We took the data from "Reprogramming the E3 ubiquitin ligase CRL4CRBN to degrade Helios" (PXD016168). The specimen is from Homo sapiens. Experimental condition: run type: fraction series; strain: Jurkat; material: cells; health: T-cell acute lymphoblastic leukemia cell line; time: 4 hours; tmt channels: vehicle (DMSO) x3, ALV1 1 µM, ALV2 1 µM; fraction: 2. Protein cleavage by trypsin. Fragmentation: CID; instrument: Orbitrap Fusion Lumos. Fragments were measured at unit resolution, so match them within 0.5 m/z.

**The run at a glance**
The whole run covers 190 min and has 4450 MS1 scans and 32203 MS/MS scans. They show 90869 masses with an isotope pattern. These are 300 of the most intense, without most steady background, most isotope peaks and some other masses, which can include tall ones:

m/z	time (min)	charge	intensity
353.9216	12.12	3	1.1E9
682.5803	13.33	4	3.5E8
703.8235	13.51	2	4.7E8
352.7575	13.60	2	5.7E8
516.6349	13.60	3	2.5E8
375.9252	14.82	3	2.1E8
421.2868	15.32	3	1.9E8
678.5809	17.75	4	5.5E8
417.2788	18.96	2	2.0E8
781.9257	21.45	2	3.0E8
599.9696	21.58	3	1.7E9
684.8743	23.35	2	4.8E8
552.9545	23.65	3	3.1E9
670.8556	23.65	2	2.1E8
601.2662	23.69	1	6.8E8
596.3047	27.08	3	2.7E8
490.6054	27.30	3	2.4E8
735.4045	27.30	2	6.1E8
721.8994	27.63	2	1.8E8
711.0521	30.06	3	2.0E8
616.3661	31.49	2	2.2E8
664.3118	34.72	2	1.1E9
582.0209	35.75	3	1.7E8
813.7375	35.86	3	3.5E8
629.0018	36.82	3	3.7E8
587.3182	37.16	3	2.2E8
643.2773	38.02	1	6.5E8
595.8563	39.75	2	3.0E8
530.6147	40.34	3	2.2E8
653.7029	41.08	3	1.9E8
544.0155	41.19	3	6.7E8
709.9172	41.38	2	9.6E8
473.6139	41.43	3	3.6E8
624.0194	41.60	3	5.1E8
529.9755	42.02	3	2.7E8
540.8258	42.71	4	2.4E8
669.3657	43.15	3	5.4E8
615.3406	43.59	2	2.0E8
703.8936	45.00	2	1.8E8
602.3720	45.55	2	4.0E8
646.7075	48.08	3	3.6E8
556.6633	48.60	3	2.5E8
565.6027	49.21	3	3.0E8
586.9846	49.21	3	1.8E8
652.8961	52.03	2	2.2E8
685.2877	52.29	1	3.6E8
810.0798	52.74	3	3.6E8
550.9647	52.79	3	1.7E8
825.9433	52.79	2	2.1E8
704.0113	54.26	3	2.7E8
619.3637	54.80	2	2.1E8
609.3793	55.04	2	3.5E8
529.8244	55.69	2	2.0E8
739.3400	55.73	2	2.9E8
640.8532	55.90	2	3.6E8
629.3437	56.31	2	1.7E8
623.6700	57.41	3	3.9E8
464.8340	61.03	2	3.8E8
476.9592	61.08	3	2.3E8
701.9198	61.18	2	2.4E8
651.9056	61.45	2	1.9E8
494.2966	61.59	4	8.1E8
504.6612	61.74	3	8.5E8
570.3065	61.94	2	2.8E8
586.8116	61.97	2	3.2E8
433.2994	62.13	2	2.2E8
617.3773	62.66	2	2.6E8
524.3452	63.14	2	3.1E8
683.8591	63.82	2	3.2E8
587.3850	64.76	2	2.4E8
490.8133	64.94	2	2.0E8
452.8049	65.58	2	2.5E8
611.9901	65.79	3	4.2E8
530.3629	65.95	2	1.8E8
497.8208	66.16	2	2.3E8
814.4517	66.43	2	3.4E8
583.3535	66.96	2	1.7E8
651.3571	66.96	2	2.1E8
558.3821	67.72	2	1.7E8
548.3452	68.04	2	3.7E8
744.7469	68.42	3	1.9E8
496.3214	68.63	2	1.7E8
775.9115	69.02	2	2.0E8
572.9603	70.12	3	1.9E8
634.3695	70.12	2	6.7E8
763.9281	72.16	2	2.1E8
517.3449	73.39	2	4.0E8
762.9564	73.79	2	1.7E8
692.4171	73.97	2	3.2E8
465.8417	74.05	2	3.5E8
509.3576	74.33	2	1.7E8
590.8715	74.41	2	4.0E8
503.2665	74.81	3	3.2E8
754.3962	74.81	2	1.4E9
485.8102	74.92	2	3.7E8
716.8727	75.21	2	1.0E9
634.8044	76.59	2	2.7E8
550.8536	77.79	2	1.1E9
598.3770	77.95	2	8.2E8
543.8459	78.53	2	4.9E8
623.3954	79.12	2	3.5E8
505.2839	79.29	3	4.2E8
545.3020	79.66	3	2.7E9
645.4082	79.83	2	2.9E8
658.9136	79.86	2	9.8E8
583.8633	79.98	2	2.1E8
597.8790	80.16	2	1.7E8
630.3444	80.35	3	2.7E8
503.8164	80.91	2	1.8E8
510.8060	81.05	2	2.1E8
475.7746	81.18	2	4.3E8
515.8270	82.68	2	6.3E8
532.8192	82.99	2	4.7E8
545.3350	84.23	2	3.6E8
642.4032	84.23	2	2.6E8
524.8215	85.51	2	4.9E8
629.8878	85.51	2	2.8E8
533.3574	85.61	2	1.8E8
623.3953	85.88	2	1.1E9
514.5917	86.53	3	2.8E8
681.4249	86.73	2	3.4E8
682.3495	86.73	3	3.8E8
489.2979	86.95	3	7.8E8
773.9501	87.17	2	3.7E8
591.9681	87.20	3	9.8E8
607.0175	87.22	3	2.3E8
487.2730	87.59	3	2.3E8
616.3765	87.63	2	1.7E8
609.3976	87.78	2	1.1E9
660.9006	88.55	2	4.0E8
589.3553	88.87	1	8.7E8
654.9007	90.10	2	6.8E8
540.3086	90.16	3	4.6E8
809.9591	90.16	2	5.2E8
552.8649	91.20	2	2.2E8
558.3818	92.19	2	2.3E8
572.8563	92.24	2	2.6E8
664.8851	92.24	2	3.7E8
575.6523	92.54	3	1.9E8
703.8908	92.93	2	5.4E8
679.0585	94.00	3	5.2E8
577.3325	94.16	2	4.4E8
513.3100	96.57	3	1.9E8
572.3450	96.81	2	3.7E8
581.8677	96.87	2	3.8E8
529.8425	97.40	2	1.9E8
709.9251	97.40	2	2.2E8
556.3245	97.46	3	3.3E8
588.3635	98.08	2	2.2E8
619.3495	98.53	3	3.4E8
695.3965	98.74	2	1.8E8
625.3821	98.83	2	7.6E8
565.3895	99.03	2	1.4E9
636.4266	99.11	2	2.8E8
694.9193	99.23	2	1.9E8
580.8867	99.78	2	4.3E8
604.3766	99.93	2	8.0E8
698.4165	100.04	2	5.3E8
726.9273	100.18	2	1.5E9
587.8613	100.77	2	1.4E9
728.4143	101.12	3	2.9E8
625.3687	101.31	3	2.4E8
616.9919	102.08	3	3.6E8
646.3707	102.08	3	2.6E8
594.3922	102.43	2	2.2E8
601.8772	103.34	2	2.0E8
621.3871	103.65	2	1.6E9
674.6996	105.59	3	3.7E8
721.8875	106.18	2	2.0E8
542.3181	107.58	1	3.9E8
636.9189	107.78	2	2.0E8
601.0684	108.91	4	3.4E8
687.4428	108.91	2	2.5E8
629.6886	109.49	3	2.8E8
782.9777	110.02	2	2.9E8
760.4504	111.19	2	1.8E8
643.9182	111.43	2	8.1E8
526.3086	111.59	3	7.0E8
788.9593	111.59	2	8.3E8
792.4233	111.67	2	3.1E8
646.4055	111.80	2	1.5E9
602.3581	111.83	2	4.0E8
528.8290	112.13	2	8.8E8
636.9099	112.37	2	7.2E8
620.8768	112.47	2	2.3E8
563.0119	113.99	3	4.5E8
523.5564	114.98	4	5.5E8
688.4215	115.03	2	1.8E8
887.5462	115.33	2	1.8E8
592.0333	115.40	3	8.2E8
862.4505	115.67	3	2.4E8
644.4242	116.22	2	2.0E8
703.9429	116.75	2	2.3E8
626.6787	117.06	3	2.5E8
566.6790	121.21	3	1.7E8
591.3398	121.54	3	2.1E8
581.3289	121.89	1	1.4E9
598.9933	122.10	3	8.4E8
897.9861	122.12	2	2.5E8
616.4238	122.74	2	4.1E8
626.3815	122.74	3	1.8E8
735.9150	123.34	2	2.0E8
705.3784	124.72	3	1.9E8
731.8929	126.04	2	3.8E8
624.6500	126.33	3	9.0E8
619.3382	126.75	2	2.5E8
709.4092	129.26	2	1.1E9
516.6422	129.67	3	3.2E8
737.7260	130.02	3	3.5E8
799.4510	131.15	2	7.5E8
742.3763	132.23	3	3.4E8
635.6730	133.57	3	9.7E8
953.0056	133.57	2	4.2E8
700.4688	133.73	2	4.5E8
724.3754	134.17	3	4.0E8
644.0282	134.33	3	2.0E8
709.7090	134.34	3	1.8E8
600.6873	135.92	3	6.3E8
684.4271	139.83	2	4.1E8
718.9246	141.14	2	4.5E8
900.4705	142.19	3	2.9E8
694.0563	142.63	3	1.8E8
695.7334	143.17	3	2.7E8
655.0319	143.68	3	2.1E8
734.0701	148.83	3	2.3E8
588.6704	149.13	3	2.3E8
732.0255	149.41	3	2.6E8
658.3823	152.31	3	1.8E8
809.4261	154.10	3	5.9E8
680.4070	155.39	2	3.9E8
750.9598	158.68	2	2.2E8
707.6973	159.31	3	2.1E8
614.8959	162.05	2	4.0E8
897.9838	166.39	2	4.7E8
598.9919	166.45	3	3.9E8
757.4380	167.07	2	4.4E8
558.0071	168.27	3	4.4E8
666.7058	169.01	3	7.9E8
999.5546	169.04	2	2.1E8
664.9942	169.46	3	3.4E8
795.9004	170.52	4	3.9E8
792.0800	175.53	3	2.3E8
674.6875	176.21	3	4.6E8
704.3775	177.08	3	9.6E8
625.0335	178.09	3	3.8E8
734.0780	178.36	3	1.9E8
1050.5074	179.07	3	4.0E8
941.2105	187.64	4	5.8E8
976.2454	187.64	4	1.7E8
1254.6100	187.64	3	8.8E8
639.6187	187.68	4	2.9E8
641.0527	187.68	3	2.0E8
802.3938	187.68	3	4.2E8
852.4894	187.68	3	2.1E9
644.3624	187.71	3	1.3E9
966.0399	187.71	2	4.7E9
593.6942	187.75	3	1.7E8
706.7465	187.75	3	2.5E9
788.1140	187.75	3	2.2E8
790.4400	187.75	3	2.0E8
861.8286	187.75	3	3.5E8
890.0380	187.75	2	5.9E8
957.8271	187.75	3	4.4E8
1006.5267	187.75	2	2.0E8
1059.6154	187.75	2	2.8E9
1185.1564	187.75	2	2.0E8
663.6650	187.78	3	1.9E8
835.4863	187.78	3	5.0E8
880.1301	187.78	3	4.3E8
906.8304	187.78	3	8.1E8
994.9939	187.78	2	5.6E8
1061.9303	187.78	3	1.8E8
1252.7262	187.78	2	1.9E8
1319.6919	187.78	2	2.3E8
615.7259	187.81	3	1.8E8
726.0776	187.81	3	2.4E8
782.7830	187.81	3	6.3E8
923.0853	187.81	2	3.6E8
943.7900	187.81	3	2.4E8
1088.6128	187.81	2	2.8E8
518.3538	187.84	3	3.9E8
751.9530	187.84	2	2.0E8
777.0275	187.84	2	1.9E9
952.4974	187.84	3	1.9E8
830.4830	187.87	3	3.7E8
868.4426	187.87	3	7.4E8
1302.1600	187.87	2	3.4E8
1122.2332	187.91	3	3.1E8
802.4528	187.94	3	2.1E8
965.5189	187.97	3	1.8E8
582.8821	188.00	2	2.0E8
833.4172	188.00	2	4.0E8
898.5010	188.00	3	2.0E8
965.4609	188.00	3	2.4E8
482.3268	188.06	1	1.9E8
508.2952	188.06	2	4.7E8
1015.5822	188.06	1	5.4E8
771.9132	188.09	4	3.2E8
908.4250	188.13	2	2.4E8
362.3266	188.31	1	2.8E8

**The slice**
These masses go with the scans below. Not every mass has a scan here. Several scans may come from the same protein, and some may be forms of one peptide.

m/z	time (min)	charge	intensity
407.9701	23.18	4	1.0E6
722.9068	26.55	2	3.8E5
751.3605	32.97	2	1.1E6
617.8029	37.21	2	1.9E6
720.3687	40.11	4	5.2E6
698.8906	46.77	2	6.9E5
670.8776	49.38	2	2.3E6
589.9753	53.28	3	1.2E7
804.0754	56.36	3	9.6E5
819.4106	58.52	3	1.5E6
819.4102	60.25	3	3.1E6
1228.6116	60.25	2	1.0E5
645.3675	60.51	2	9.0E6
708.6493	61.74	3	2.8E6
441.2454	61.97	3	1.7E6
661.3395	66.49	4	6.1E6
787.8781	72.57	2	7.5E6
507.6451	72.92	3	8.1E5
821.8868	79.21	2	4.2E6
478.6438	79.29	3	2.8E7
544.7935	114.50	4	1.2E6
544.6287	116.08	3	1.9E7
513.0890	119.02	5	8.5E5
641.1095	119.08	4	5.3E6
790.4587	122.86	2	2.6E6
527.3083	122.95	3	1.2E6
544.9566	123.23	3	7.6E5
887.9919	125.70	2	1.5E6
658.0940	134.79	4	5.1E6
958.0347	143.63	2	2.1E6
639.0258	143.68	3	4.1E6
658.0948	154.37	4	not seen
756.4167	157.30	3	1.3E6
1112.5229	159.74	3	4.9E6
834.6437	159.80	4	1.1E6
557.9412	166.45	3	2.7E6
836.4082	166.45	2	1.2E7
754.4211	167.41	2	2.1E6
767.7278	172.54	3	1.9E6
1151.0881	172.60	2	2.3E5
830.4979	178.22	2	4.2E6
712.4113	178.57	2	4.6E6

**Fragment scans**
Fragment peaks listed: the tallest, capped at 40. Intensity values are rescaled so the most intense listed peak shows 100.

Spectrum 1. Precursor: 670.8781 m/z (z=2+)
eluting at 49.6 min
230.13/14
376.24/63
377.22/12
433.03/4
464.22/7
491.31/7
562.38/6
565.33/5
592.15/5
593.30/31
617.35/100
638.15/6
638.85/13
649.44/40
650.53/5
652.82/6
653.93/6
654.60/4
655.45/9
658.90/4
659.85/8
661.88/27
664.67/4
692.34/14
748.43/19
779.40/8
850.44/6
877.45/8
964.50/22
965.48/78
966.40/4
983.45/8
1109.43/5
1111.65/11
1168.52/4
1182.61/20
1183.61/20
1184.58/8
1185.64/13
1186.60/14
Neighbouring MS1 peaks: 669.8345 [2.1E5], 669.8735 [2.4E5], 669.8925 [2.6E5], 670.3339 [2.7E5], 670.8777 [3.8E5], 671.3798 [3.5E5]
Assignments:
- y1, 376.24
- b1, 377.22
- b2, 464.22
- y2, 491.31
- y3, 562.38
- a3, 565.33
- b3, 593.30
- y4, 649.44
- y4 iso1, 650.53
- precursor-H2O 2+, 661.88
- b4, 692.34
- y5, 748.43
- b5, 779.40
- b6, 850.44
- y6, 877.45
- y7, 964.50
- b7, 965.48
- b7 iso1, 966.40
Assignment: [TMT6plex]-FSEVSADK[TMT6plex]
Posterior probability: 99%
Also possible: none in contention
Source protein: DNA (cytosine-5)-methyltransferase 3B (DNMT3B, Q9UBC3)

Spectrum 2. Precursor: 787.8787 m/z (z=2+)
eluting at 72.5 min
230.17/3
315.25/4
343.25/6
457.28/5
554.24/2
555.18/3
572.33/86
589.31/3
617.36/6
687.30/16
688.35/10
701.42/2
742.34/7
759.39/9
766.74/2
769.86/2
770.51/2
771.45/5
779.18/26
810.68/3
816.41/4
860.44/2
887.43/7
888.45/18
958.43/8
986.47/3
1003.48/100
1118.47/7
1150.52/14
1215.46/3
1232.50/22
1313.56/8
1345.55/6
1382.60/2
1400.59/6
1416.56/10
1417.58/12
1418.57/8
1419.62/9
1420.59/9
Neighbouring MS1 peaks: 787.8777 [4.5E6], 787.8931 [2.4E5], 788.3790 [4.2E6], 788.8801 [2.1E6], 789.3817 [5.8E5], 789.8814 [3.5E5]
Assignments:
- a1, 315.25
- b1, 343.25
- b2, 457.28
- y4-H2O, 554.24
- y4-NH3, 555.18
- y4, 572.33
- a3, 589.31
- b3, 617.36
- y5, 687.30
- b4, 688.35
- b5-NH3, 742.34
- b5, 759.39
- precursor-H2O 2+, 779.18
- y6, 816.41
- a6, 860.44
- y7, 887.43
- b6, 888.45
- y8, 958.43
- b7-NH3, 986.47
- b7, 1003.48
- y9, 1118.47
- b8, 1150.52
- y10-NH3, 1215.46
- y10, 1232.50
- b9, 1313.56
- b10-H2O, 1382.60
- b10, 1400.59
Assignment: [TMT6plex]-LNC[Carbamidomethyl]AAEDFYSR
Posterior probability: 99%
Also possible: none in contention
Source protein: Protein zwilch homolog (ZWILCH, Q9H900)

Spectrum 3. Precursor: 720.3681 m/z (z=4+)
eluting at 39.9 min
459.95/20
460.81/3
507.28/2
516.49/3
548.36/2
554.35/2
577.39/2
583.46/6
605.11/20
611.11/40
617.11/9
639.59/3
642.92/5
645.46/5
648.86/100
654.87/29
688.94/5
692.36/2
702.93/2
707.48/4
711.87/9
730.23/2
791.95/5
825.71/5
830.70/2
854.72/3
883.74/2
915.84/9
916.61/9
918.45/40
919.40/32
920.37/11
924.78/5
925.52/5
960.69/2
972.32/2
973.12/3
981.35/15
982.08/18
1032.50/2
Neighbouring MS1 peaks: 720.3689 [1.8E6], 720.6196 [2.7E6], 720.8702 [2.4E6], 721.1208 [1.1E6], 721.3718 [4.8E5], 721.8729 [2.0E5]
Assignments:
- y9 2+, 459.95
- y5, 507.28
- y7, 692.36
- b16-H2O 2+ or b16-NH3 2+, 915.84
- y9, 918.45
- b16 2+, 924.78
- b17 2+, 981.35
Assignment: [TMT6plex]-THVHIGEGPSTISNSTIPENATSSGR
Posterior probability: 90%
Also possible: none in contention
Source protein: TBC1 domain family member 4 (TBC1D4, O60343)

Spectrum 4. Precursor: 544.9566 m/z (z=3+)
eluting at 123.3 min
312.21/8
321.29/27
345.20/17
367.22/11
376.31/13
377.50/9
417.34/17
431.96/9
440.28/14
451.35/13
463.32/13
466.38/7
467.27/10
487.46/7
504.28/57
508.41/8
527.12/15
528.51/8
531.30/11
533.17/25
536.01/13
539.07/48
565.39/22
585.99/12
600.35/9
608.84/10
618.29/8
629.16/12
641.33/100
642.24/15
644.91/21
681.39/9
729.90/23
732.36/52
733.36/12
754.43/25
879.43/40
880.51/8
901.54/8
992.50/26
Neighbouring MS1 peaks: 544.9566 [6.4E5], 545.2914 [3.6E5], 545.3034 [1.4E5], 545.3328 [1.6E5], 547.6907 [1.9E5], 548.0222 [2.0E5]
Assignments:
- y5 2+, 321.29
- b1, 345.20
- y3, 417.34
- b6 2+, 440.28
- y7 2+, 451.35
- y4, 504.28
- y8 2+, 508.41
- b3, 531.30
- precursor-H2O 3+, 539.07
- b8 2+, 565.39
- b9 2+, 608.84
- b4, 618.29
- y5, 641.33
- y5 iso1, 642.24
- y11 2+, 644.91
- b11 2+, 729.90
- b5, 732.36
- b5 iso1, 733.36
- y6, 754.43
- b6, 879.43
- b6 iso1, 880.51
- y7, 901.54
- b7, 992.50
Assignment: [TMT6plex]-N[Deamidated]SVSNFLHSLER
Posterior probability: 99%
Also possible: none in contention
Source protein: Acetyl-CoA carboxylase 1 (ACACA, Q13085)

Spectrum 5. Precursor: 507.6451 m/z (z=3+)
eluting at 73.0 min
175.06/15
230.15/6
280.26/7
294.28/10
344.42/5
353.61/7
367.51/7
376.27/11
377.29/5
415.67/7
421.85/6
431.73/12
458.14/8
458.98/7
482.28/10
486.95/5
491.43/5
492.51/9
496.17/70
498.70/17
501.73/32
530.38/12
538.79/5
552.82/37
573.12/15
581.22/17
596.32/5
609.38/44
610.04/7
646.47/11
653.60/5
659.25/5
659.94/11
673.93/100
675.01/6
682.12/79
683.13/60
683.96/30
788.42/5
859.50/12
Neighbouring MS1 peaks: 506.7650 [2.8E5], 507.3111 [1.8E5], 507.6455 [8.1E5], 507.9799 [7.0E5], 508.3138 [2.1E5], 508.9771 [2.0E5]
Assignments:
- y1, 175.06
- b1 2+, 294.28
- b3 2+, 431.73
- b4 2+, 496.17
- precursor-H2O 3+, 501.73
- y4, 530.38
- b5 2+, 552.82
- b6 2+, 609.38
- y5, 659.25
- b7 2+, 673.93
Assignment: [TMT6plex]-K[TMT6plex]FQEILER
Posterior probability: 99%
Also possible: none in contention
Source protein: T-complex protein 11-like protein 1 (TCP11L1, Q9NUJ3)

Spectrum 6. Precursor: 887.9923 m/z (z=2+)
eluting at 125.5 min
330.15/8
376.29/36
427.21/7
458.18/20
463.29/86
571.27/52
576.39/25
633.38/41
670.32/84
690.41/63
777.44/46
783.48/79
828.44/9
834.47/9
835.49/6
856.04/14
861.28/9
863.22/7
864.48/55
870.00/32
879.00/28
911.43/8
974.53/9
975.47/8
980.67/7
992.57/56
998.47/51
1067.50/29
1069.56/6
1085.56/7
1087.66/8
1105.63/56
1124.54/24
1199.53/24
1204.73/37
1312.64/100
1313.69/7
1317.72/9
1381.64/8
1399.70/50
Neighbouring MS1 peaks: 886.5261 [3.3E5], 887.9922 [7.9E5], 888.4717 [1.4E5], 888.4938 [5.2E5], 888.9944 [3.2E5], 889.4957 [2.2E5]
Assignments: no assignments
Assignment: no confident match

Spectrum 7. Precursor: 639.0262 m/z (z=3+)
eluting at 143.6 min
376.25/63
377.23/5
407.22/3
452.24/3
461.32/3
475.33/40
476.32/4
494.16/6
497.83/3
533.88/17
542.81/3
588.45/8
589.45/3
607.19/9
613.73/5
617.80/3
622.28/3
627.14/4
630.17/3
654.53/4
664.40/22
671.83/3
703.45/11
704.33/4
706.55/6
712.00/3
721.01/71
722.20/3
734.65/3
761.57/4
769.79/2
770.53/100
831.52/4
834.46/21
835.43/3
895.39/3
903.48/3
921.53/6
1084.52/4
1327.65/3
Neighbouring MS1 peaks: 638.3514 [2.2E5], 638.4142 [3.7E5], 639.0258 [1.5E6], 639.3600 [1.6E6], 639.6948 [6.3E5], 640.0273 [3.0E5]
Assignments:
- y1, 376.25
- y1 iso1, 377.23
- b7-H2O 2+, 452.24
- b7 2+, 461.32
- y2, 475.33
- y2 iso1, 476.32
- y6 2+, 497.83
- b8-H2O 2+, 533.88
- b8 2+, 542.81
- y3, 588.45
- y3 iso1, 589.45
- b9 2+, 607.19
- b4, 622.28
- b10 2+, 664.40
- y4, 703.45
- y4 iso1, 704.33
- b11-H2O 2+, 712.00
- b11 2+, 721.01
- y11 2+, 734.65
- b12-H2O 2+, 761.57
- b12 2+, 770.53
- y5, 831.52
- b6, 834.46
- b6 iso1, 835.43
- b7-H2O, 903.48
- b7, 921.53
- b8, 1084.52
- b10, 1327.65
Assignment: [TMT6plex]-MSSSVISYQDLVK[TMT6plex]
Posterior probability: 99%
Also possible: none in contention
Source protein: Protein zwilch homolog (ZWILCH, Q9H900)

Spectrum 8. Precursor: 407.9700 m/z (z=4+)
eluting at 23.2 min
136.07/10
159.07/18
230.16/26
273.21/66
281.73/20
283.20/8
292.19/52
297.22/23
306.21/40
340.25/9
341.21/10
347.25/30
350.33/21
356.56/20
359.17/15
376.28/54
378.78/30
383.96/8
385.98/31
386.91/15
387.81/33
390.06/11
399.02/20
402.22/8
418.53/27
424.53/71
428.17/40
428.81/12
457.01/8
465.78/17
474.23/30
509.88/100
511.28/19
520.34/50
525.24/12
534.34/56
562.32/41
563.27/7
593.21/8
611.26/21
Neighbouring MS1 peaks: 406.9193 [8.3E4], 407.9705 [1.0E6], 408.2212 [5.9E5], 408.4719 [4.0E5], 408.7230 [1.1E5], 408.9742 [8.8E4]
Assignments:
- imm. Y, 136.07
- imm. W, 159.07
- y2 2+, 281.73
- b3 2+, 306.21
- y3 2+, 350.33
- b1, 359.17
- y1, 376.28
- y4 2+ or b4-H2O 2+, 378.78
- y7 3+, 385.98
- b4 2+, 387.81
- y8 3+, 424.53
- y5 2+, 428.17
- b6 2+, 465.78
- b2, 474.23
- y6 2+, 509.88
- b7-H2O 2+, 525.24
- b7 2+, 534.34
- y2, 562.32
- y2 iso1, 563.27
- b3-H2O, 593.21
- b3, 611.26
Assignment: [TMT6plex]-EDHYVGHWK[TMT6plex]
Posterior probability: 99%
Also possible: none in contention
Source protein: Alsin (ALS2, Q96Q42)

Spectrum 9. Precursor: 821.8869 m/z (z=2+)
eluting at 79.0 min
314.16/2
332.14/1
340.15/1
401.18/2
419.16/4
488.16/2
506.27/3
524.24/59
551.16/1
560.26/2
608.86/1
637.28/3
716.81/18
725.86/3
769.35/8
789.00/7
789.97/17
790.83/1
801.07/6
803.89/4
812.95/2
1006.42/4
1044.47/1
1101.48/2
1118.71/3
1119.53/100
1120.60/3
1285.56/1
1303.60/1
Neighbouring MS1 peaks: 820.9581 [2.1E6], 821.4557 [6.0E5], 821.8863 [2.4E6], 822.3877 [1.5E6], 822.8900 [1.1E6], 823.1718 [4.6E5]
Assignments:
- y3, 340.15
- y5-H2O, 506.27
- y5, 524.24
- y6, 637.28
- precursor-H2O 2+, 812.95
- b7, 1006.42
- b8-H2O, 1101.48
- b8, 1119.53
- b8 iso1, 1120.60
- b10, 1303.60
Assignment: [TMT6plex]-QSESEDTLPSFSS
Posterior probability: 90%
Also possible: none in contention
Source protein: Pleckstrin homology domain-containing family A member 3 (PLEKHA3, Q9HB20)

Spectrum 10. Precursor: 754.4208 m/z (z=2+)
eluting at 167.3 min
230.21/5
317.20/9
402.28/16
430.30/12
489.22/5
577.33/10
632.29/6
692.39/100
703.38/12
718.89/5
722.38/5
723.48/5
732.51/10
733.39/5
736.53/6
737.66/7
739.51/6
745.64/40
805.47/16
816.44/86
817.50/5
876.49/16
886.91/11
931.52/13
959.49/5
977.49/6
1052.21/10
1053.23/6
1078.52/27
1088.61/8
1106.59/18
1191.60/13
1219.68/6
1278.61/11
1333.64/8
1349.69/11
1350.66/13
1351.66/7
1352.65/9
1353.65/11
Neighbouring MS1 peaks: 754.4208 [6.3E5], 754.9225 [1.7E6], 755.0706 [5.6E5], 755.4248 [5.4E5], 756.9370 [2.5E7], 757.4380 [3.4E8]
Assignments: no assignments
Assignment: none found

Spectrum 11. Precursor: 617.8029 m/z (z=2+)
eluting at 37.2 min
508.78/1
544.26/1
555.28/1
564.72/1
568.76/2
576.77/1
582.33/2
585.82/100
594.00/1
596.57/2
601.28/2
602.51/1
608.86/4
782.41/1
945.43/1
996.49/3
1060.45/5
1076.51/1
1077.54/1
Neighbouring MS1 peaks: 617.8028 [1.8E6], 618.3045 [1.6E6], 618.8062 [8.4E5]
Assignments:
- b3-H2O, 601.28
- precursor-H2O 2+, 608.86
- b6, 1060.45
Assignment: [TMT6plex]-LM[Oxidation]EYYDR
Posterior probability: 90%
Also possible: none in contention
Source protein: Malonate--CoA ligase ACSF3, mitochondrial (ACSF3, Q4G176)

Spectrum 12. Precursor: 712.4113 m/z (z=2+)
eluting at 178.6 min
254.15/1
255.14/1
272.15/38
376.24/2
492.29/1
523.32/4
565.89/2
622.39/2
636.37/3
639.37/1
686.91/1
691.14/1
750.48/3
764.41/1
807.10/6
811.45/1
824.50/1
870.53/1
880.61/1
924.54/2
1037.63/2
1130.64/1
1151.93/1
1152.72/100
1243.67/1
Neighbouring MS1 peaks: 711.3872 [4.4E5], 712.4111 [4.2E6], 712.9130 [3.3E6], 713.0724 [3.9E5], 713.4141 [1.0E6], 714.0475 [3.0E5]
Assignments:
- y2-H2O, 254.15
- y2, 272.15
- b2, 492.29
- b3-NH3, 622.39
- b3, 639.37
- b5, 811.45
- b6, 924.54
- b7, 1037.63
- b8, 1152.72
Assignment: [TMT6plex]-YVFATLLDPR
Posterior probability: 99%
Also possible: none in contention
Source protein: Zinc finger BED domain-containing protein 4 (ZBED4, O75132)

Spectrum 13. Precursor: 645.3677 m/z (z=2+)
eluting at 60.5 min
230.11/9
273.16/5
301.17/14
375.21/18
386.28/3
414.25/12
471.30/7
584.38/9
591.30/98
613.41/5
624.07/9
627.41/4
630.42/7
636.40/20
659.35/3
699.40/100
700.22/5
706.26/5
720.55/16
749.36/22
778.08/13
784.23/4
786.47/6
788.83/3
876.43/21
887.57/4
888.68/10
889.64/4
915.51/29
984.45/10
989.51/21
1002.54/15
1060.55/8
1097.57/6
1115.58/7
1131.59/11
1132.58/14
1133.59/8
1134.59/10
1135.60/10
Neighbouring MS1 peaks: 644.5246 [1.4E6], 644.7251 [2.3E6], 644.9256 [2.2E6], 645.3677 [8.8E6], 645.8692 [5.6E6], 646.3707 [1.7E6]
Assignments:
- a1, 273.16
- b1, 301.17
- y3, 375.21
- a2, 386.28
- b2, 414.25
- b3, 471.30
- b4, 584.38
- y5, 591.30
- precursor-H2O 2+, 636.40
- b5, 699.40
- b5 iso1, 700.22
- y6, 706.26
- b6, 786.47
- y8, 876.43
- a7, 887.57
- b7, 915.51
- b8-H2O, 984.45
- y9, 989.51
- b8, 1002.54
- b9-H2O, 1097.57
- b9, 1115.58
Assignment: [TMT6plex]-ALGLDSESIR
Posterior probability: 99%
Also possible: none in contention
Source protein: Zinc finger CCCH domain-containing protein 7B (ZC3H7B, Q9UGR2)

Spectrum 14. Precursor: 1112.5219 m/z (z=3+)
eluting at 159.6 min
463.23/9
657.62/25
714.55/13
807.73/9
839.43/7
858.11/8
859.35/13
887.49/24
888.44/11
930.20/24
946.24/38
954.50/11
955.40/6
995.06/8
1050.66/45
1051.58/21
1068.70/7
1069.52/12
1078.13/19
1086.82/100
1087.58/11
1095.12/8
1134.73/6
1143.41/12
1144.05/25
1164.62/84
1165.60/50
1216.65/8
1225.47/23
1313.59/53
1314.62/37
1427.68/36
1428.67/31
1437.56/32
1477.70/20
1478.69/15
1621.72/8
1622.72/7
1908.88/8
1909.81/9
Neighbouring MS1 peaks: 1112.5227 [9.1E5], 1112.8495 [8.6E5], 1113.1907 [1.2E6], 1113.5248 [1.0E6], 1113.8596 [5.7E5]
Assignments:
- y2, 463.23
- y9 2+, 657.62
- y10 2+, 714.55
- y11 2+, 807.73
- y5, 839.43
- y12 2+, 858.11
- b6, 887.49
- b6 iso1, 888.44
- y14 2+, 930.20
- b15-H2O 2+, 946.24
- y6, 954.50
- y6 iso1, 955.40
- b7, 1050.66
- b7 iso1, 1051.58
- y7, 1069.52
- y17 2+, 1086.82
- y18 2+, 1143.41
- b8, 1164.62
- b8 iso1, 1165.60
- y8, 1216.65
- y19 2+, 1225.47
- y9, 1313.59
- y9 iso1, 1314.62
- y10, 1427.68
- y10 iso1, 1428.67
- b23 2+, 1437.56
- b11, 1477.70
- b11 iso1, 1478.69
- b13, 1621.72
- b13 iso1, 1622.72
- b15, 1908.88
- b15 iso1, 1909.81
Assignment: [TMT6plex]-TSQQNVYNPSEGSTWNPFDDDNFSK[TMT6plex]
Posterior probability: 99%
Also possible: none in contention
Source protein: AP2-associated protein kinase 1 (AAK1, Q2M2I8)

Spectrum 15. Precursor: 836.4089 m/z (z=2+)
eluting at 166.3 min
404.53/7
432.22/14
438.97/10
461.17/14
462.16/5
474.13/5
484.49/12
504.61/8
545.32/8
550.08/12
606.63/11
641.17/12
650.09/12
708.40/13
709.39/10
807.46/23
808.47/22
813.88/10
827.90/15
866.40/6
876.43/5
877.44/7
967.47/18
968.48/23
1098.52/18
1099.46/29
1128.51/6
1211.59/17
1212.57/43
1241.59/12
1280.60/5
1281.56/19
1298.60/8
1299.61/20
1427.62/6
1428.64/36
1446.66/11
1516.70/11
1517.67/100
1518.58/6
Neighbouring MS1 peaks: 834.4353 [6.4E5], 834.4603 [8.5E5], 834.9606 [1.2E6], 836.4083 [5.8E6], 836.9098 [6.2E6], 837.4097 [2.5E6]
Assignments:
- b2, 432.22
- y4, 461.17
- y4 iso1, 462.16
- b3, 545.32
- b4, 708.40
- b5, 807.46
- b6, 967.47
- b7, 1098.52
- b8, 1211.59
- b9-H2O, 1280.60
- b9, 1298.60
- b10-H2O, 1427.62
- b10-NH3, 1428.64
- b11, 1516.70
Assignment: [TMT6plex]-SDIYVC[Carbamidomethyl]MISFAH
Posterior probability: 99%
Also possible: none in contention
Source protein: Rab GDP dissociation inhibitor beta (GDI2, P50395)

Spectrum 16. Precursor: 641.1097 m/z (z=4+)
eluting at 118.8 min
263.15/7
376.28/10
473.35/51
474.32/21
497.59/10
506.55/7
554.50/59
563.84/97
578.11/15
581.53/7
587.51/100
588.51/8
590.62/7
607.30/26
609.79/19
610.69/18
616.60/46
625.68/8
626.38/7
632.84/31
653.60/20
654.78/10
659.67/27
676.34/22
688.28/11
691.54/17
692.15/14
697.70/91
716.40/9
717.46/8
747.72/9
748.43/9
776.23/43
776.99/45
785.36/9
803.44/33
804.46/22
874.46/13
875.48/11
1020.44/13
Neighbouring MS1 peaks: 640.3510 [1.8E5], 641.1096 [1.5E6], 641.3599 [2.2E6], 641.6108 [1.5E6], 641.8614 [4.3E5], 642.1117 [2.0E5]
Assignments:
- y1, 376.28
- y2, 473.35
- y2 iso1, 474.32
- b7 2+, 497.59
- y7 2+, 506.55
- y3, 587.51
- y3 iso1, 588.51
- b8 2+, 590.62
- b9 2+, 625.68
- y11 2+, 692.15
- y4, 716.40
- b11 2+, 747.72
- b12 2+, 776.23
- y12 2+ or y5-H2O, 785.36
- y5, 803.44
- y5 iso1, 804.46
- y6, 874.46
Assignment: [TMT6plex]-RIPVQAVWAGWGHASENPK[TMT6plex]
Posterior probability: 99%
Also possible: none in contention
Source protein: Acetyl-CoA carboxylase 1 (ACACA, Q13085) (or a close relative)

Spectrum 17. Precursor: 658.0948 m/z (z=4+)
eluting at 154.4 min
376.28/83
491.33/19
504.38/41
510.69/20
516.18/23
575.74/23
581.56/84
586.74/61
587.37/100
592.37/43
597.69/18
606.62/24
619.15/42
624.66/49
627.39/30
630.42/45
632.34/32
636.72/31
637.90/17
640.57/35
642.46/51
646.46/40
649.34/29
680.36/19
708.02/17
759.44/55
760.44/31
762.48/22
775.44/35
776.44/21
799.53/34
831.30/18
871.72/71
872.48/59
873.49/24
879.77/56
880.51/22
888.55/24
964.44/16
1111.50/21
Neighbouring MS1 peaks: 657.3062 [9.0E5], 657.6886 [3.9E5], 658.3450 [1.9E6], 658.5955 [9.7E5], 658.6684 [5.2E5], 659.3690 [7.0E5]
Assignments:
- y1, 376.28
- y2, 491.33
- y12 3+, 516.18
- y14 3+, 586.74
- y3, 592.37
- y15 3+, 624.66
- b17 3+, 680.36
- b5, 759.44
- b5 iso1, 760.44
- b13 2+, 775.44
- y13 2+, 831.30
- y14 2+, 879.77
Assignment: [TMT6plex]-IMGLDLPDGGHLTHGFM[Oxidation]TDK[TMT6plex]
Posterior probability: 70%
Also possible: [TMT6plex]-IM[Oxidation]GLDLPDGGHLTHGFMTDK[TMT6plex], 20%
These differ only in where the modification sits.
Source protein: Serine hydroxymethyltransferase, cytosolic (SHMT1, P34896)

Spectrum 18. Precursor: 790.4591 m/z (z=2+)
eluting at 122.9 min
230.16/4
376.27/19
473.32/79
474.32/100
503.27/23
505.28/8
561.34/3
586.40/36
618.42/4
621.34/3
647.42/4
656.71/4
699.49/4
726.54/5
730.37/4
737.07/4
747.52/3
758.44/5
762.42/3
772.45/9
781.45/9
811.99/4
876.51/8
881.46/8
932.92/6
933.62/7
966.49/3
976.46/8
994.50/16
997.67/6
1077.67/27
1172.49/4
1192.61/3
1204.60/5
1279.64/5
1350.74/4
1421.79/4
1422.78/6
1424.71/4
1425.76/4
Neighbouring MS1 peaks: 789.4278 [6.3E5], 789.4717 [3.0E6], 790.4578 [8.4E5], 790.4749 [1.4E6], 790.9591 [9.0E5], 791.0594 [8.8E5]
Assignments:
- y1, 376.27
- b3, 503.27
- y3, 586.40
- b5, 647.42
- y4, 699.49
- precursor-H2O 2+, 781.45
- b7, 881.46
- y6, 933.62
- a8, 966.49
- b8-H2O, 976.46
- b8, 994.50
- y8, 1077.67
- y9, 1192.61
- b10, 1204.60
- y10, 1279.64
Assignment: [TMT6plex]-ASDGSFSLPLK[TMT6plex]
Posterior probability: 99%
Also possible: none in contention
Source protein: Nuclear factor NF-kappa-B p100 subunit (NFKB2, Q00653)

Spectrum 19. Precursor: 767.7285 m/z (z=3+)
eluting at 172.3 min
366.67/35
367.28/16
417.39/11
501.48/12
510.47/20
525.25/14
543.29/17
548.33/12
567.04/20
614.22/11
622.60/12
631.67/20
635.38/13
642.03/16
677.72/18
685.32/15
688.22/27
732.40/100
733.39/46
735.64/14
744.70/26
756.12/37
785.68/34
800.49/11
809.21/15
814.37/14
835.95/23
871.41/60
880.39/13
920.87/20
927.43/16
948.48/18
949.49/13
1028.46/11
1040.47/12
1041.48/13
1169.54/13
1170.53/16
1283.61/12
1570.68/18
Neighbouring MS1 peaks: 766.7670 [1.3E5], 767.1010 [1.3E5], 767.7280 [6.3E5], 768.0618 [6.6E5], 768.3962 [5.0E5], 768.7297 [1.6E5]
Assignments:
- y5 2+, 366.67
- y6 2+, 417.39
- y8 2+, 510.47
- b5-H2O, 525.25
- b5, 543.29
- y3, 548.33
- y9 2+, 567.04
- b6, 614.22
- y10 2+, 631.67
- y4, 635.38
- b12 2+, 642.03
- b13 2+, 677.72
- b7, 685.32
- y11 2+, 688.22
- y5, 732.40
- y5 iso1, 733.39
- y12 2+, 744.70
- b15 2+, 785.68
- y13 2+, 809.21
- b8, 814.37
- y15 2+, 880.39
- b9, 927.43
- y7, 948.48
- y7 iso1, 949.49
- b10, 1040.47
- b11, 1169.54
Assignment: EDAQVAAEILEIADTPSGDK[TMT6plex]
Posterior probability: 99%
Also possible: none in contention
Source protein: Annexin A6 (ANXA6, P08133)

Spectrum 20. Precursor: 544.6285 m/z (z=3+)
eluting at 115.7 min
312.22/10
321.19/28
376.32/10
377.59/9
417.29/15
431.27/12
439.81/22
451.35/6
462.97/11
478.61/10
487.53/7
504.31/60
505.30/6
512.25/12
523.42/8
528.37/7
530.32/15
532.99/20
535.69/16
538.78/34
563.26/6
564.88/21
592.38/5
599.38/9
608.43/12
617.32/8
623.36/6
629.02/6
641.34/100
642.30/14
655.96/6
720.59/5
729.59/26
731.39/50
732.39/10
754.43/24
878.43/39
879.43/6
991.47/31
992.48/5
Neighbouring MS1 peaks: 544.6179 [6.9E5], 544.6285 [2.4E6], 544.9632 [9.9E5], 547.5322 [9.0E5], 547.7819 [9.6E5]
Against scan 4, this peptide measures about 0.98 Da lighter. Shared peaks include scan 4's b9 2+, b11 2+, y3, y4, y5, y5 2+, y6 and y7 2+.
Assignments:
- y5 2+, 321.19
- y6 2+, 377.59
- y3, 417.29
- b2, 431.27
- b6 2+, 439.81
- y7 2+, 451.35
- y4, 504.31
- y4 iso1, 505.30
- b3-H2O, 512.25
- b3, 530.32
- precursor-H2O 3+, 538.78
- b8 2+, 564.88
- y10-H2O 2+, 592.38
- b4-H2O or b9-H2O 2+, 599.38
- b9 2+, 608.43
- b4, 617.32
- y5-H2O, 623.36
- y5, 641.34
- y5 iso1, 642.30
- b10-H2O 2+, 655.96
- b11-H2O 2+, 720.59
- b11 2+, 729.59
- b5, 731.39
- b5 iso1, 732.39
- y6, 754.43
- b6, 878.43
- b6 iso1, 879.43
- b7, 991.47
- b7 iso1, 992.48
Assignment: [TMT6plex]-NSVSNFLHSLER
Posterior probability: 99%
Also possible: none in contention
Source protein: Acetyl-CoA carboxylase 1 (ACACA, Q13085)

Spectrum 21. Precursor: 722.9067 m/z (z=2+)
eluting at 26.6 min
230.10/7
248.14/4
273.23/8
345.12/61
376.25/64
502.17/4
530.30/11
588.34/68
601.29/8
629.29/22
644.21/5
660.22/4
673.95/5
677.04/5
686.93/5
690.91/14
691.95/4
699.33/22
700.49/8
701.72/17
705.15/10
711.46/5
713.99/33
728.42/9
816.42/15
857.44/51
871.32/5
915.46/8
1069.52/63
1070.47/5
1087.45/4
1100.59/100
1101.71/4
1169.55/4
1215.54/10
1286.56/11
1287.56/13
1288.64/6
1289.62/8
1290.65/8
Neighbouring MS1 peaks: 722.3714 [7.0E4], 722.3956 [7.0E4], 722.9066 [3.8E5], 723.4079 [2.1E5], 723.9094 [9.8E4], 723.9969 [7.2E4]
Assignments:
- b1, 345.12
- y1, 376.25
- a3, 502.17
- b3, 530.30
- y3, 588.34
- a4, 601.29
- b4, 629.29
- y4-H2O, 699.33
- y4-H2O iso1, 700.49
- b5-NH3, 711.46
- precursor-H2O 2+, 713.99
- b5, 728.42
- y5, 816.42
- b6, 857.44
- y6, 915.46
- b8, 1069.52
- b8 iso1, 1070.47
- y8, 1100.59
- y8 iso1, 1101.71
Assignment: [TMT6plex]-N[Deamidated]GQVVEPDK[TMT6plex]
Posterior probability: 99%
Also possible: none in contention
Source protein: Zinc finger CCCH domain-containing protein 7B (ZC3H7B, Q9UGR2)

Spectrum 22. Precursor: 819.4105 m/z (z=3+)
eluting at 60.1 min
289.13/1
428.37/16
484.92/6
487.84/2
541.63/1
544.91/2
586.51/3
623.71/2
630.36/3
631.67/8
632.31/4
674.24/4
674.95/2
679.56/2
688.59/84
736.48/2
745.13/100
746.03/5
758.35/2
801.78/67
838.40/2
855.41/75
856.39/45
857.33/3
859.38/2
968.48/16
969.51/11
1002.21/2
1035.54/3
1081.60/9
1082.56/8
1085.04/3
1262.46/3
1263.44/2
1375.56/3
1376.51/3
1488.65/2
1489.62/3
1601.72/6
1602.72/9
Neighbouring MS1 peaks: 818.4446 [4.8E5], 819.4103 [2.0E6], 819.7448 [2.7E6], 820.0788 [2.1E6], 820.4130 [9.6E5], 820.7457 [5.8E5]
Assignments:
- y2, 289.13
- y7 2+, 428.37
- y8 2+, 484.92
- b7 2+, 487.84
- y5, 630.36
- b9 2+, 631.67
- b4, 674.24
- b10 2+, 688.59
- b11 2+, 745.13
- y6, 758.35
- b12 2+, 801.78
- y7, 855.41
- b6, 859.38
- y8, 968.48
- y8 iso1, 969.51
- y9, 1081.60
- y9 iso1, 1082.56
- b9, 1262.46
- b9 iso1, 1263.44
- b10, 1375.56
- b11, 1488.65
- b12, 1601.72
Assignment: [TMT6plex]-NTNDANS[Formyl]C[Carbamidomethyl]QIIIPQNQVNR
Posterior probability: 85%
Also possible: none in contention
Source protein: Rab GDP dissociation inhibitor beta (GDI2, P50395) (or a close relative)

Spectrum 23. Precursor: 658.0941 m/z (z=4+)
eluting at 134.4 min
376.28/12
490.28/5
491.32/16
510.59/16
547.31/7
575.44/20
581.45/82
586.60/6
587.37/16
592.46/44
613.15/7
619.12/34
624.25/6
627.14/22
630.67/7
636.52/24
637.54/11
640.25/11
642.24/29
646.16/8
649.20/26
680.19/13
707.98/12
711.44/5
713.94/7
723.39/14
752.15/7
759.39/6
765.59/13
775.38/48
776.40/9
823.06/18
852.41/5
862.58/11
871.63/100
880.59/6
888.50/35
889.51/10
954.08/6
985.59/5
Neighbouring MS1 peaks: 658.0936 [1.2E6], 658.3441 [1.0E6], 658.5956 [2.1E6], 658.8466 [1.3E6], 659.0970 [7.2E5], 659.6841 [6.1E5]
Assignments:
- y1, 376.28
- b2, 490.28
- y2, 491.32
- y12 3+, 510.59
- b3, 547.31
- y14 3+, 581.45
- b15 3+, 587.37
- y3, 592.46
- y15 3+, 619.12
- b16 3+, 636.52
- b17 3+, 680.19
- y4, 723.39
- y12 2+, 765.59
- b5, 775.38
- b5 iso1, 776.40
- y13 2+, 823.06
- y14-H2O 2+, 862.58
- y14 2+, 871.63
- b15 2+, 880.59
- b6, 888.50
- b6 iso1, 889.51
- b16 2+, 954.08
Assignment: [TMT6plex]-IM[Oxidation]GLDLPDGGHLTHGFMTDK[TMT6plex]
Posterior probability: 99%
Also possible: none in contention
Source protein: Serine hydroxymethyltransferase, cytosolic (SHMT1, P34896)

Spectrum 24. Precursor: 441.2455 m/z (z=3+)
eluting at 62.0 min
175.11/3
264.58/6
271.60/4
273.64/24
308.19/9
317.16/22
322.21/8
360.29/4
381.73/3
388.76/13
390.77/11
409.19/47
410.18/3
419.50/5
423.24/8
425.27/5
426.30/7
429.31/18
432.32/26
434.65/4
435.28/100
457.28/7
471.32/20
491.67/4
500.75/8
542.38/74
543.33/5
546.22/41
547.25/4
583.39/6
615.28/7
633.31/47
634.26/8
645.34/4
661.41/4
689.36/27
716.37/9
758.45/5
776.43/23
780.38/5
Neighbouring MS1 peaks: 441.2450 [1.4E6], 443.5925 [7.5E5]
Assignments:
- y1, 175.11
- y4-H2O 2+, 264.58
- y4 2+, 273.64
- y5-H2O 2+, 308.19
- y5 2+, 317.16
- y2, 322.21
- y6-H2O 2+, 381.73
- b5 2+, 388.76
- y6 2+, 390.77
- y3, 409.19
- y3 iso1, 410.18
- y7 2+, 426.30
- precursor-H2O 3+, 435.28
- b6 2+, 457.28
- b2, 471.32
- b7 2+, 500.75
- b3, 542.38
- b3 iso1, 543.33
- y4, 546.22
- y4 iso1, 547.25
- y5-H2O, 615.28
- y5, 633.31
- y5 iso1, 634.26
- b4, 689.36
- b5-H2O, 758.45
- b5, 776.43
- y6, 780.38
Assignment: [TMT6plex]-LQAFSHSFR
Posterior probability: 99%
Also possible: none in contention
Source protein: Isoform 7 of Tumor protein D52 (TPD52, P55327-7)

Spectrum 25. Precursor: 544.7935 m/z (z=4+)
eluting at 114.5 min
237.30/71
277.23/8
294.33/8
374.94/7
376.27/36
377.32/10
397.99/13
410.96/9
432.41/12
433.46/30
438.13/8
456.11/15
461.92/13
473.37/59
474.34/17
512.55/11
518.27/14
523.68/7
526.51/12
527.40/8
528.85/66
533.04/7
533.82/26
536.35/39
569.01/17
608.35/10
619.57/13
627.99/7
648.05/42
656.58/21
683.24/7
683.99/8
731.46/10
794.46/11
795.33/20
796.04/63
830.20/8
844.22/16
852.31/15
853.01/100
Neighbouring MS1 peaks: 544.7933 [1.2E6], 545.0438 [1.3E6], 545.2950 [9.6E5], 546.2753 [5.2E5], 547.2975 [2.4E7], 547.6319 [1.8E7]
Assignments:
- y2 2+, 237.30
- y3 2+, 294.33
- y1, 376.27
- y1 iso1, 377.32
- b9 2+ or y11 3+, 461.92
- y2, 473.37
- y2 iso1, 474.34
- y12 3+, 523.68
- b6, 608.35
- y9 2+, 627.99
- y10 2+, 656.58
- b7, 794.46
- b15 2+, 795.33
- b16 2+, 852.31
Assignment: IPVQAVWAGWGHASENPK[TMT6plex]
Posterior probability: 90%
Also possible: none in contention
Source protein: Acetyl-CoA carboxylase 1 (ACACA, Q13085) (or a close relative)

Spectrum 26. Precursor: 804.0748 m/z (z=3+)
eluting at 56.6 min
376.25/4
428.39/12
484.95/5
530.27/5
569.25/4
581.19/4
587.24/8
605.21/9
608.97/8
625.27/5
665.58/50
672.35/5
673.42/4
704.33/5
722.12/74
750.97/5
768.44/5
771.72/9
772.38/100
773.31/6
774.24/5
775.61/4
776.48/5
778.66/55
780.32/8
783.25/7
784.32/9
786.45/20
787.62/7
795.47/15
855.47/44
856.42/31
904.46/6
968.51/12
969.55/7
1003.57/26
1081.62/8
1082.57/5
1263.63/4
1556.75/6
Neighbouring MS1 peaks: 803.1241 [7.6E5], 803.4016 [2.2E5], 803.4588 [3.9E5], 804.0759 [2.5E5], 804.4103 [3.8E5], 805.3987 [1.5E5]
Assignments:
- y7 2+ or b2-NH3, 428.39
- y8 2+, 484.95
- b9 2+, 608.97
- b10 2+, 665.58
- b11 2+, 722.12
- y13 2+, 776.48
- b12 2+, 778.66
- y7, 855.47
- y7 iso1, 856.42
- y8, 968.51
- y8 iso1, 969.55
- y9, 1081.62
- y9 iso1, 1082.57
Assignment: [TMT6plex]-NTNDANS[Dehydrated]C[Carbamidomethyl]QIIIPQNQVNR
Posterior probability: 20%
Also possible: [TMT6plex]-NT[Dehydrated]NDANSC[Carbamidomethyl]QIIIPQNQVNR, 10%; [TMT6plex]-NTND[Dehydrated]ANSC[Carbamidomethyl]QIIIPQNQVNR, 10%
These differ only in where the modification sits.
Source protein: Rab GDP dissociation inhibitor beta (GDI2, P50395) (or a close relative), if the peptide is right

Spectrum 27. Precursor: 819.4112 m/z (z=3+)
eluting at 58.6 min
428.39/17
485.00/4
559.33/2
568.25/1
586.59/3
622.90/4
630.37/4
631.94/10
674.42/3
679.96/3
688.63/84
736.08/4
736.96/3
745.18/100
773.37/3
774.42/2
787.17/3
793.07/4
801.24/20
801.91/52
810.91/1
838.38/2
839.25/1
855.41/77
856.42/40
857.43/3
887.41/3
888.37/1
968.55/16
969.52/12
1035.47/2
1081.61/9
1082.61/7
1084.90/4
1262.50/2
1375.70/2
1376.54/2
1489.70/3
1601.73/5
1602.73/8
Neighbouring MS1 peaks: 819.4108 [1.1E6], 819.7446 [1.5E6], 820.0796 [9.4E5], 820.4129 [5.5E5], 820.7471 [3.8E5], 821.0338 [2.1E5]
Assignments: no assignments
Assignment: unassigned

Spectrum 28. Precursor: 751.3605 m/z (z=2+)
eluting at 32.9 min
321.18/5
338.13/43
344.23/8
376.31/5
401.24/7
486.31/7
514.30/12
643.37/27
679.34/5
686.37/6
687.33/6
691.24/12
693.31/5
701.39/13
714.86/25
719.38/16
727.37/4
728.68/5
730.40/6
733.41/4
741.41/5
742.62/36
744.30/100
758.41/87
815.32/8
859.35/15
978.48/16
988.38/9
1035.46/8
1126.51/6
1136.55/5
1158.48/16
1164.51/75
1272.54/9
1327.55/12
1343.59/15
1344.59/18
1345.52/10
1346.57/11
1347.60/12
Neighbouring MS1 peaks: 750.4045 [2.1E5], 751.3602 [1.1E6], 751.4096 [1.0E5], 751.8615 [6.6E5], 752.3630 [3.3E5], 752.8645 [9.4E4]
Assignments:
- y2-NH3, 321.18
- y2, 338.13
- b1, 344.23
- b2, 401.24
- a3, 486.31
- b3, 514.30
- b4, 643.37
- y6-NH3, 727.37
- a5, 730.40
- b5-NH3, 741.41
- precursor-H2O 2+, 742.62
- y6, 744.30
- b5, 758.41
- b6, 815.32
- y7, 859.35
- b7, 978.48
- y8, 988.38
- b8, 1035.46
- a9, 1136.55
- y10, 1158.48
- b9, 1164.51
- b10, 1327.55
Assignment: [TMT6plex]-NGLEDGYGEYR
Posterior probability: 99%
Also possible: none in contention
Source protein: Alsin (ALS2, Q96Q42)

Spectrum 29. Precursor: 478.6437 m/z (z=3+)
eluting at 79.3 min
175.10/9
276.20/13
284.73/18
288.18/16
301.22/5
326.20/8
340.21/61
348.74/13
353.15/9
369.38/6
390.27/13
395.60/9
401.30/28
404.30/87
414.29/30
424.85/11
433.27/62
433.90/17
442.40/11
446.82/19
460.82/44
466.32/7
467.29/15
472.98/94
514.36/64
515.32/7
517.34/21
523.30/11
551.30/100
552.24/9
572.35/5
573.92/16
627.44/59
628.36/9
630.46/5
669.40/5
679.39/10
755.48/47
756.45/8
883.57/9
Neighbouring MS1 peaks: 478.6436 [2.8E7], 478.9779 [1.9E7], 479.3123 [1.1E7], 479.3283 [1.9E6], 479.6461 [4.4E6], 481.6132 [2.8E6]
Assignments:
- y1, 175.10
- b3 2+, 276.20
- y2, 288.18
- b1, 301.22
- b4 2+, 340.21
- y6-H2O 2+, 369.38
- y3, 401.30
- b5 2+, 404.30
- b2, 414.29
- y7 2+, 442.40
- b6 2+, 460.82
- precursor-H2O 3+, 472.98
- y4, 514.36
- y4 iso1, 515.32
- b7 2+, 517.34
- a3, 523.30
- b3, 551.30
- b3 iso1, 552.24
- b8 2+, 573.92
- y5, 627.44
- y5 iso1, 628.36
- b9 2+, 630.46
- b4, 679.39
- y6, 755.48
- y6 iso1, 756.45
- y7, 883.57
Assignment: [TMT6plex]-AIHQQILLLR
Posterior probability: 99%
Also possible: none in contention
Source protein: TBC1 domain family member 4 (TBC1D4, O60343)

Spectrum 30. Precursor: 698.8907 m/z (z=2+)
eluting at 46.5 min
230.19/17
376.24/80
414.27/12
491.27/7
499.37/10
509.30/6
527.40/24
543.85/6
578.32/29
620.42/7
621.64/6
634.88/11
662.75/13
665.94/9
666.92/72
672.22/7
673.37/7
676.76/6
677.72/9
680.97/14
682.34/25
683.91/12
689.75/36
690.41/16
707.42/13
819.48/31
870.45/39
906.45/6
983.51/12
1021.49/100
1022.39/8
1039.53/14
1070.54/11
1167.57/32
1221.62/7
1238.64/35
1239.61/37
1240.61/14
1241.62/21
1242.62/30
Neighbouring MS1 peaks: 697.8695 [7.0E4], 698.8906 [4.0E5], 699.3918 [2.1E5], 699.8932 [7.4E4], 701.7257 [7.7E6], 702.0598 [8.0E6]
Assignments:
- y1, 376.24
- b2, 414.27
- y2, 491.27
- a3, 499.37
- b3-H2O, 509.30
- b3, 527.40
- y3, 578.32
- b4-NH3, 673.37
- precursor-H2O 2+, 689.75
- y4, 707.42
- b5, 819.48
- y5, 870.45
- b6, 906.45
- y6, 983.51
- b7, 1021.49
- b7 iso1, 1022.39
- y7, 1070.54
Assignment: [TMT6plex]-PSLYESDK[TMT6plex]
Posterior probability: 99%
Also possible: none in contention
Source protein: Alsin (ALS2, Q96Q42)

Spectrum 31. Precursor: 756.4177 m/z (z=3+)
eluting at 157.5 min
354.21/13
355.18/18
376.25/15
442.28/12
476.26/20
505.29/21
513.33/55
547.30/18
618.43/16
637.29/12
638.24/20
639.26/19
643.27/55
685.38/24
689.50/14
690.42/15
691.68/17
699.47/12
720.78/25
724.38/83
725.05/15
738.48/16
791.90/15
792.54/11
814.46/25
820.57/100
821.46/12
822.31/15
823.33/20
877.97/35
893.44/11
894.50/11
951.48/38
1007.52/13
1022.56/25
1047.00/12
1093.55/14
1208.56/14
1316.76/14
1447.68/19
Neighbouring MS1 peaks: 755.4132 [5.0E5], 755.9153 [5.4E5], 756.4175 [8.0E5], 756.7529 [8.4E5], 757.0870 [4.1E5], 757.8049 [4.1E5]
Assignments:
- b2, 442.28
- y7 2+, 476.26
- b3, 513.33
- y9 2+, 547.30
- y5, 685.38
- b5-H2O, 689.50
- y13 2+, 724.38
- b14 2+, 791.90
- y6, 814.46
- b6, 820.57
- b6 iso1, 821.46
- y16 2+, 877.97
- y7, 951.48
- y8, 1022.56
- b18 2+, 1047.00
- y9, 1093.55
- y10, 1208.56
- b12, 1316.76
- y13, 1447.68
Assignment: [TMT6plex]-LVAPPLPAADAAHEFTVYR
Posterior probability: 99%
Also possible: none in contention
Source protein: BOS complex subunit NCLN (NCLN, Q969V3)

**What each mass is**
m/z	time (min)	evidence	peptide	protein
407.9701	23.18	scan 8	[TMT6plex]-EDHYVGHWK[TMT6plex]	ALS2
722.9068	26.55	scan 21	[TMT6plex]-N[Deamidated]GQVVEPDK[TMT6plex]	ZC3H7B
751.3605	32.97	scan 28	[TMT6plex]-NGLEDGYGEYR	ALS2
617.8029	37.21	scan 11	[TMT6plex]-LM[Oxidation]EYYDR	ACSF3
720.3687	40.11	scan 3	[TMT6plex]-THVHIGEGPSTISNSTIPENATSSGR	TBC1D4
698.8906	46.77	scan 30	[TMT6plex]-PSLYESDK[TMT6plex]	ALS2
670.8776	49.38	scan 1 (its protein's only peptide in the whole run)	[TMT6plex]-FSEVSADK[TMT6plex]	DNMT3B (rests on one peptide)
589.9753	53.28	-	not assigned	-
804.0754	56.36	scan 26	[TMT6plex]-NTNDANS[Dehydrated]C[Carbamidomethyl]QIIIPQNQVNR (only a guess)	GDI2 (or a close relative), if the peptide is right
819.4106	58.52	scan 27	not assigned	-
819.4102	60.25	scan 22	[TMT6plex]-NTNDANS[Formyl]C[Carbamidomethyl]QIIIPQNQVNR	GDI2 (or a close relative)
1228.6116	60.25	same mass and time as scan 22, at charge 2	[TMT6plex]-NTNDANS[Formyl]C[Carbamidomethyl]QIIIPQNQVNR	GDI2 (or a close relative)
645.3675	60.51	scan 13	[TMT6plex]-ALGLDSESIR	ZC3H7B
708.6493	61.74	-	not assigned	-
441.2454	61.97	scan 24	[TMT6plex]-LQAFSHSFR	TPD52
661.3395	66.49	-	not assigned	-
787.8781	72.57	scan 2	[TMT6plex]-LNC[Carbamidomethyl]AAEDFYSR	ZWILCH
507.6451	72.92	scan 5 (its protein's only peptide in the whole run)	[TMT6plex]-K[TMT6plex]FQEILER	TCP11L1 (rests on one peptide)
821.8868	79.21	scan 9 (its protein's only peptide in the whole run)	[TMT6plex]-QSESEDTLPSFSS	PLEKHA3 (rests on one peptide)
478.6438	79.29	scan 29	[TMT6plex]-AIHQQILLLR	TBC1D4
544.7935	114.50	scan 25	IPVQAVWAGWGHASENPK[TMT6plex]	ACACA (or a close relative)
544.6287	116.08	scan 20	[TMT6plex]-NSVSNFLHSLER	ACACA
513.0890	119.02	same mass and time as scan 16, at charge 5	[TMT6plex]-RIPVQAVWAGWGHASENPK[TMT6plex]	ACACA (or a close relative)
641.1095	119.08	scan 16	[TMT6plex]-RIPVQAVWAGWGHASENPK[TMT6plex]	ACACA (or a close relative)
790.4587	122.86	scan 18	[TMT6plex]-ASDGSFSLPLK[TMT6plex]	NFKB2
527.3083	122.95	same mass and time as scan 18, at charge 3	[TMT6plex]-ASDGSFSLPLK[TMT6plex]	NFKB2
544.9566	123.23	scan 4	[TMT6plex]-N[Deamidated]SVSNFLHSLER	ACACA
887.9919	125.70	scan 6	not assigned	-
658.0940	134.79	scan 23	[TMT6plex]-IM[Oxidation]GLDLPDGGHLTHGFMTDK[TMT6plex]	SHMT1
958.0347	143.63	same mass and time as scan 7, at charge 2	[TMT6plex]-MSSSVISYQDLVK[TMT6plex]	ZWILCH
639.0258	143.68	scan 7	[TMT6plex]-MSSSVISYQDLVK[TMT6plex]	ZWILCH
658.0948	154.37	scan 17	[TMT6plex]-IMGLDLPDGGHLTHGFM[Oxidation]TDK[TMT6plex] (site uncertain)	SHMT1
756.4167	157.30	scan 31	[TMT6plex]-LVAPPLPAADAAHEFTVYR	NCLN
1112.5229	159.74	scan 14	[TMT6plex]-TSQQNVYNPSEGSTWNPFDDDNFSK[TMT6plex]	AAK1
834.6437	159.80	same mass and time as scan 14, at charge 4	[TMT6plex]-TSQQNVYNPSEGSTWNPFDDDNFSK[TMT6plex]	AAK1
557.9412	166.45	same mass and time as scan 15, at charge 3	[TMT6plex]-SDIYVC[Carbamidomethyl]MISFAH	GDI2
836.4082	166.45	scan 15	[TMT6plex]-SDIYVC[Carbamidomethyl]MISFAH	GDI2
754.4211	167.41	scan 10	not assigned	-
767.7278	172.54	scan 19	EDAQVAAEILEIADTPSGDK[TMT6plex]	ANXA6
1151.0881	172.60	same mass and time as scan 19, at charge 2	EDAQVAAEILEIADTPSGDK[TMT6plex]	ANXA6
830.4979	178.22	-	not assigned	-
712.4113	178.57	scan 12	[TMT6plex]-YVFATLLDPR	ZBED4

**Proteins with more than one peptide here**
- Scans 2 and 7: 2 peptides of Protein zwilch homolog (ZWILCH, Q9H900). These scans cover residues 5-15 and 356-368 of its 591 residues.
- Scans 3 and 29: 2 peptides of TBC1 domain family member 4 (TBC1D4, O60343). These scans cover residues 528-553 and 846-855 of its 1298 residues.
- Scans 4, 16, 20 and 25: 3 peptides of Acetyl-CoA carboxylase 1 (ACACA, Q13085). These scans cover residues 199-217 and 646-657 of its 2346 residues. 2 of the peptides could also come from a close relative.
- Scans 8, 28 and 30: 3 peptides of Alsin (ALS2, Q96Q42). These scans cover residues 1078-1088, 1097-1105 and 1266-1273 of its 1657 residues.
- Scans 13 and 21: 2 peptides of Zinc finger CCCH domain-containing protein 7B (ZC3H7B, Q9UGR2). These scans cover residues 108-117 and 703-711 of its 977 residues.
- Scans 15 and 22: 2 peptides of Rab GDP dissociation inhibitor beta (GDI2, P50395). These scans cover residues 310-328 and 330-341 of its 445 residues. 1 of the peptides could also come from a close relative. Scan 26 may belong here too.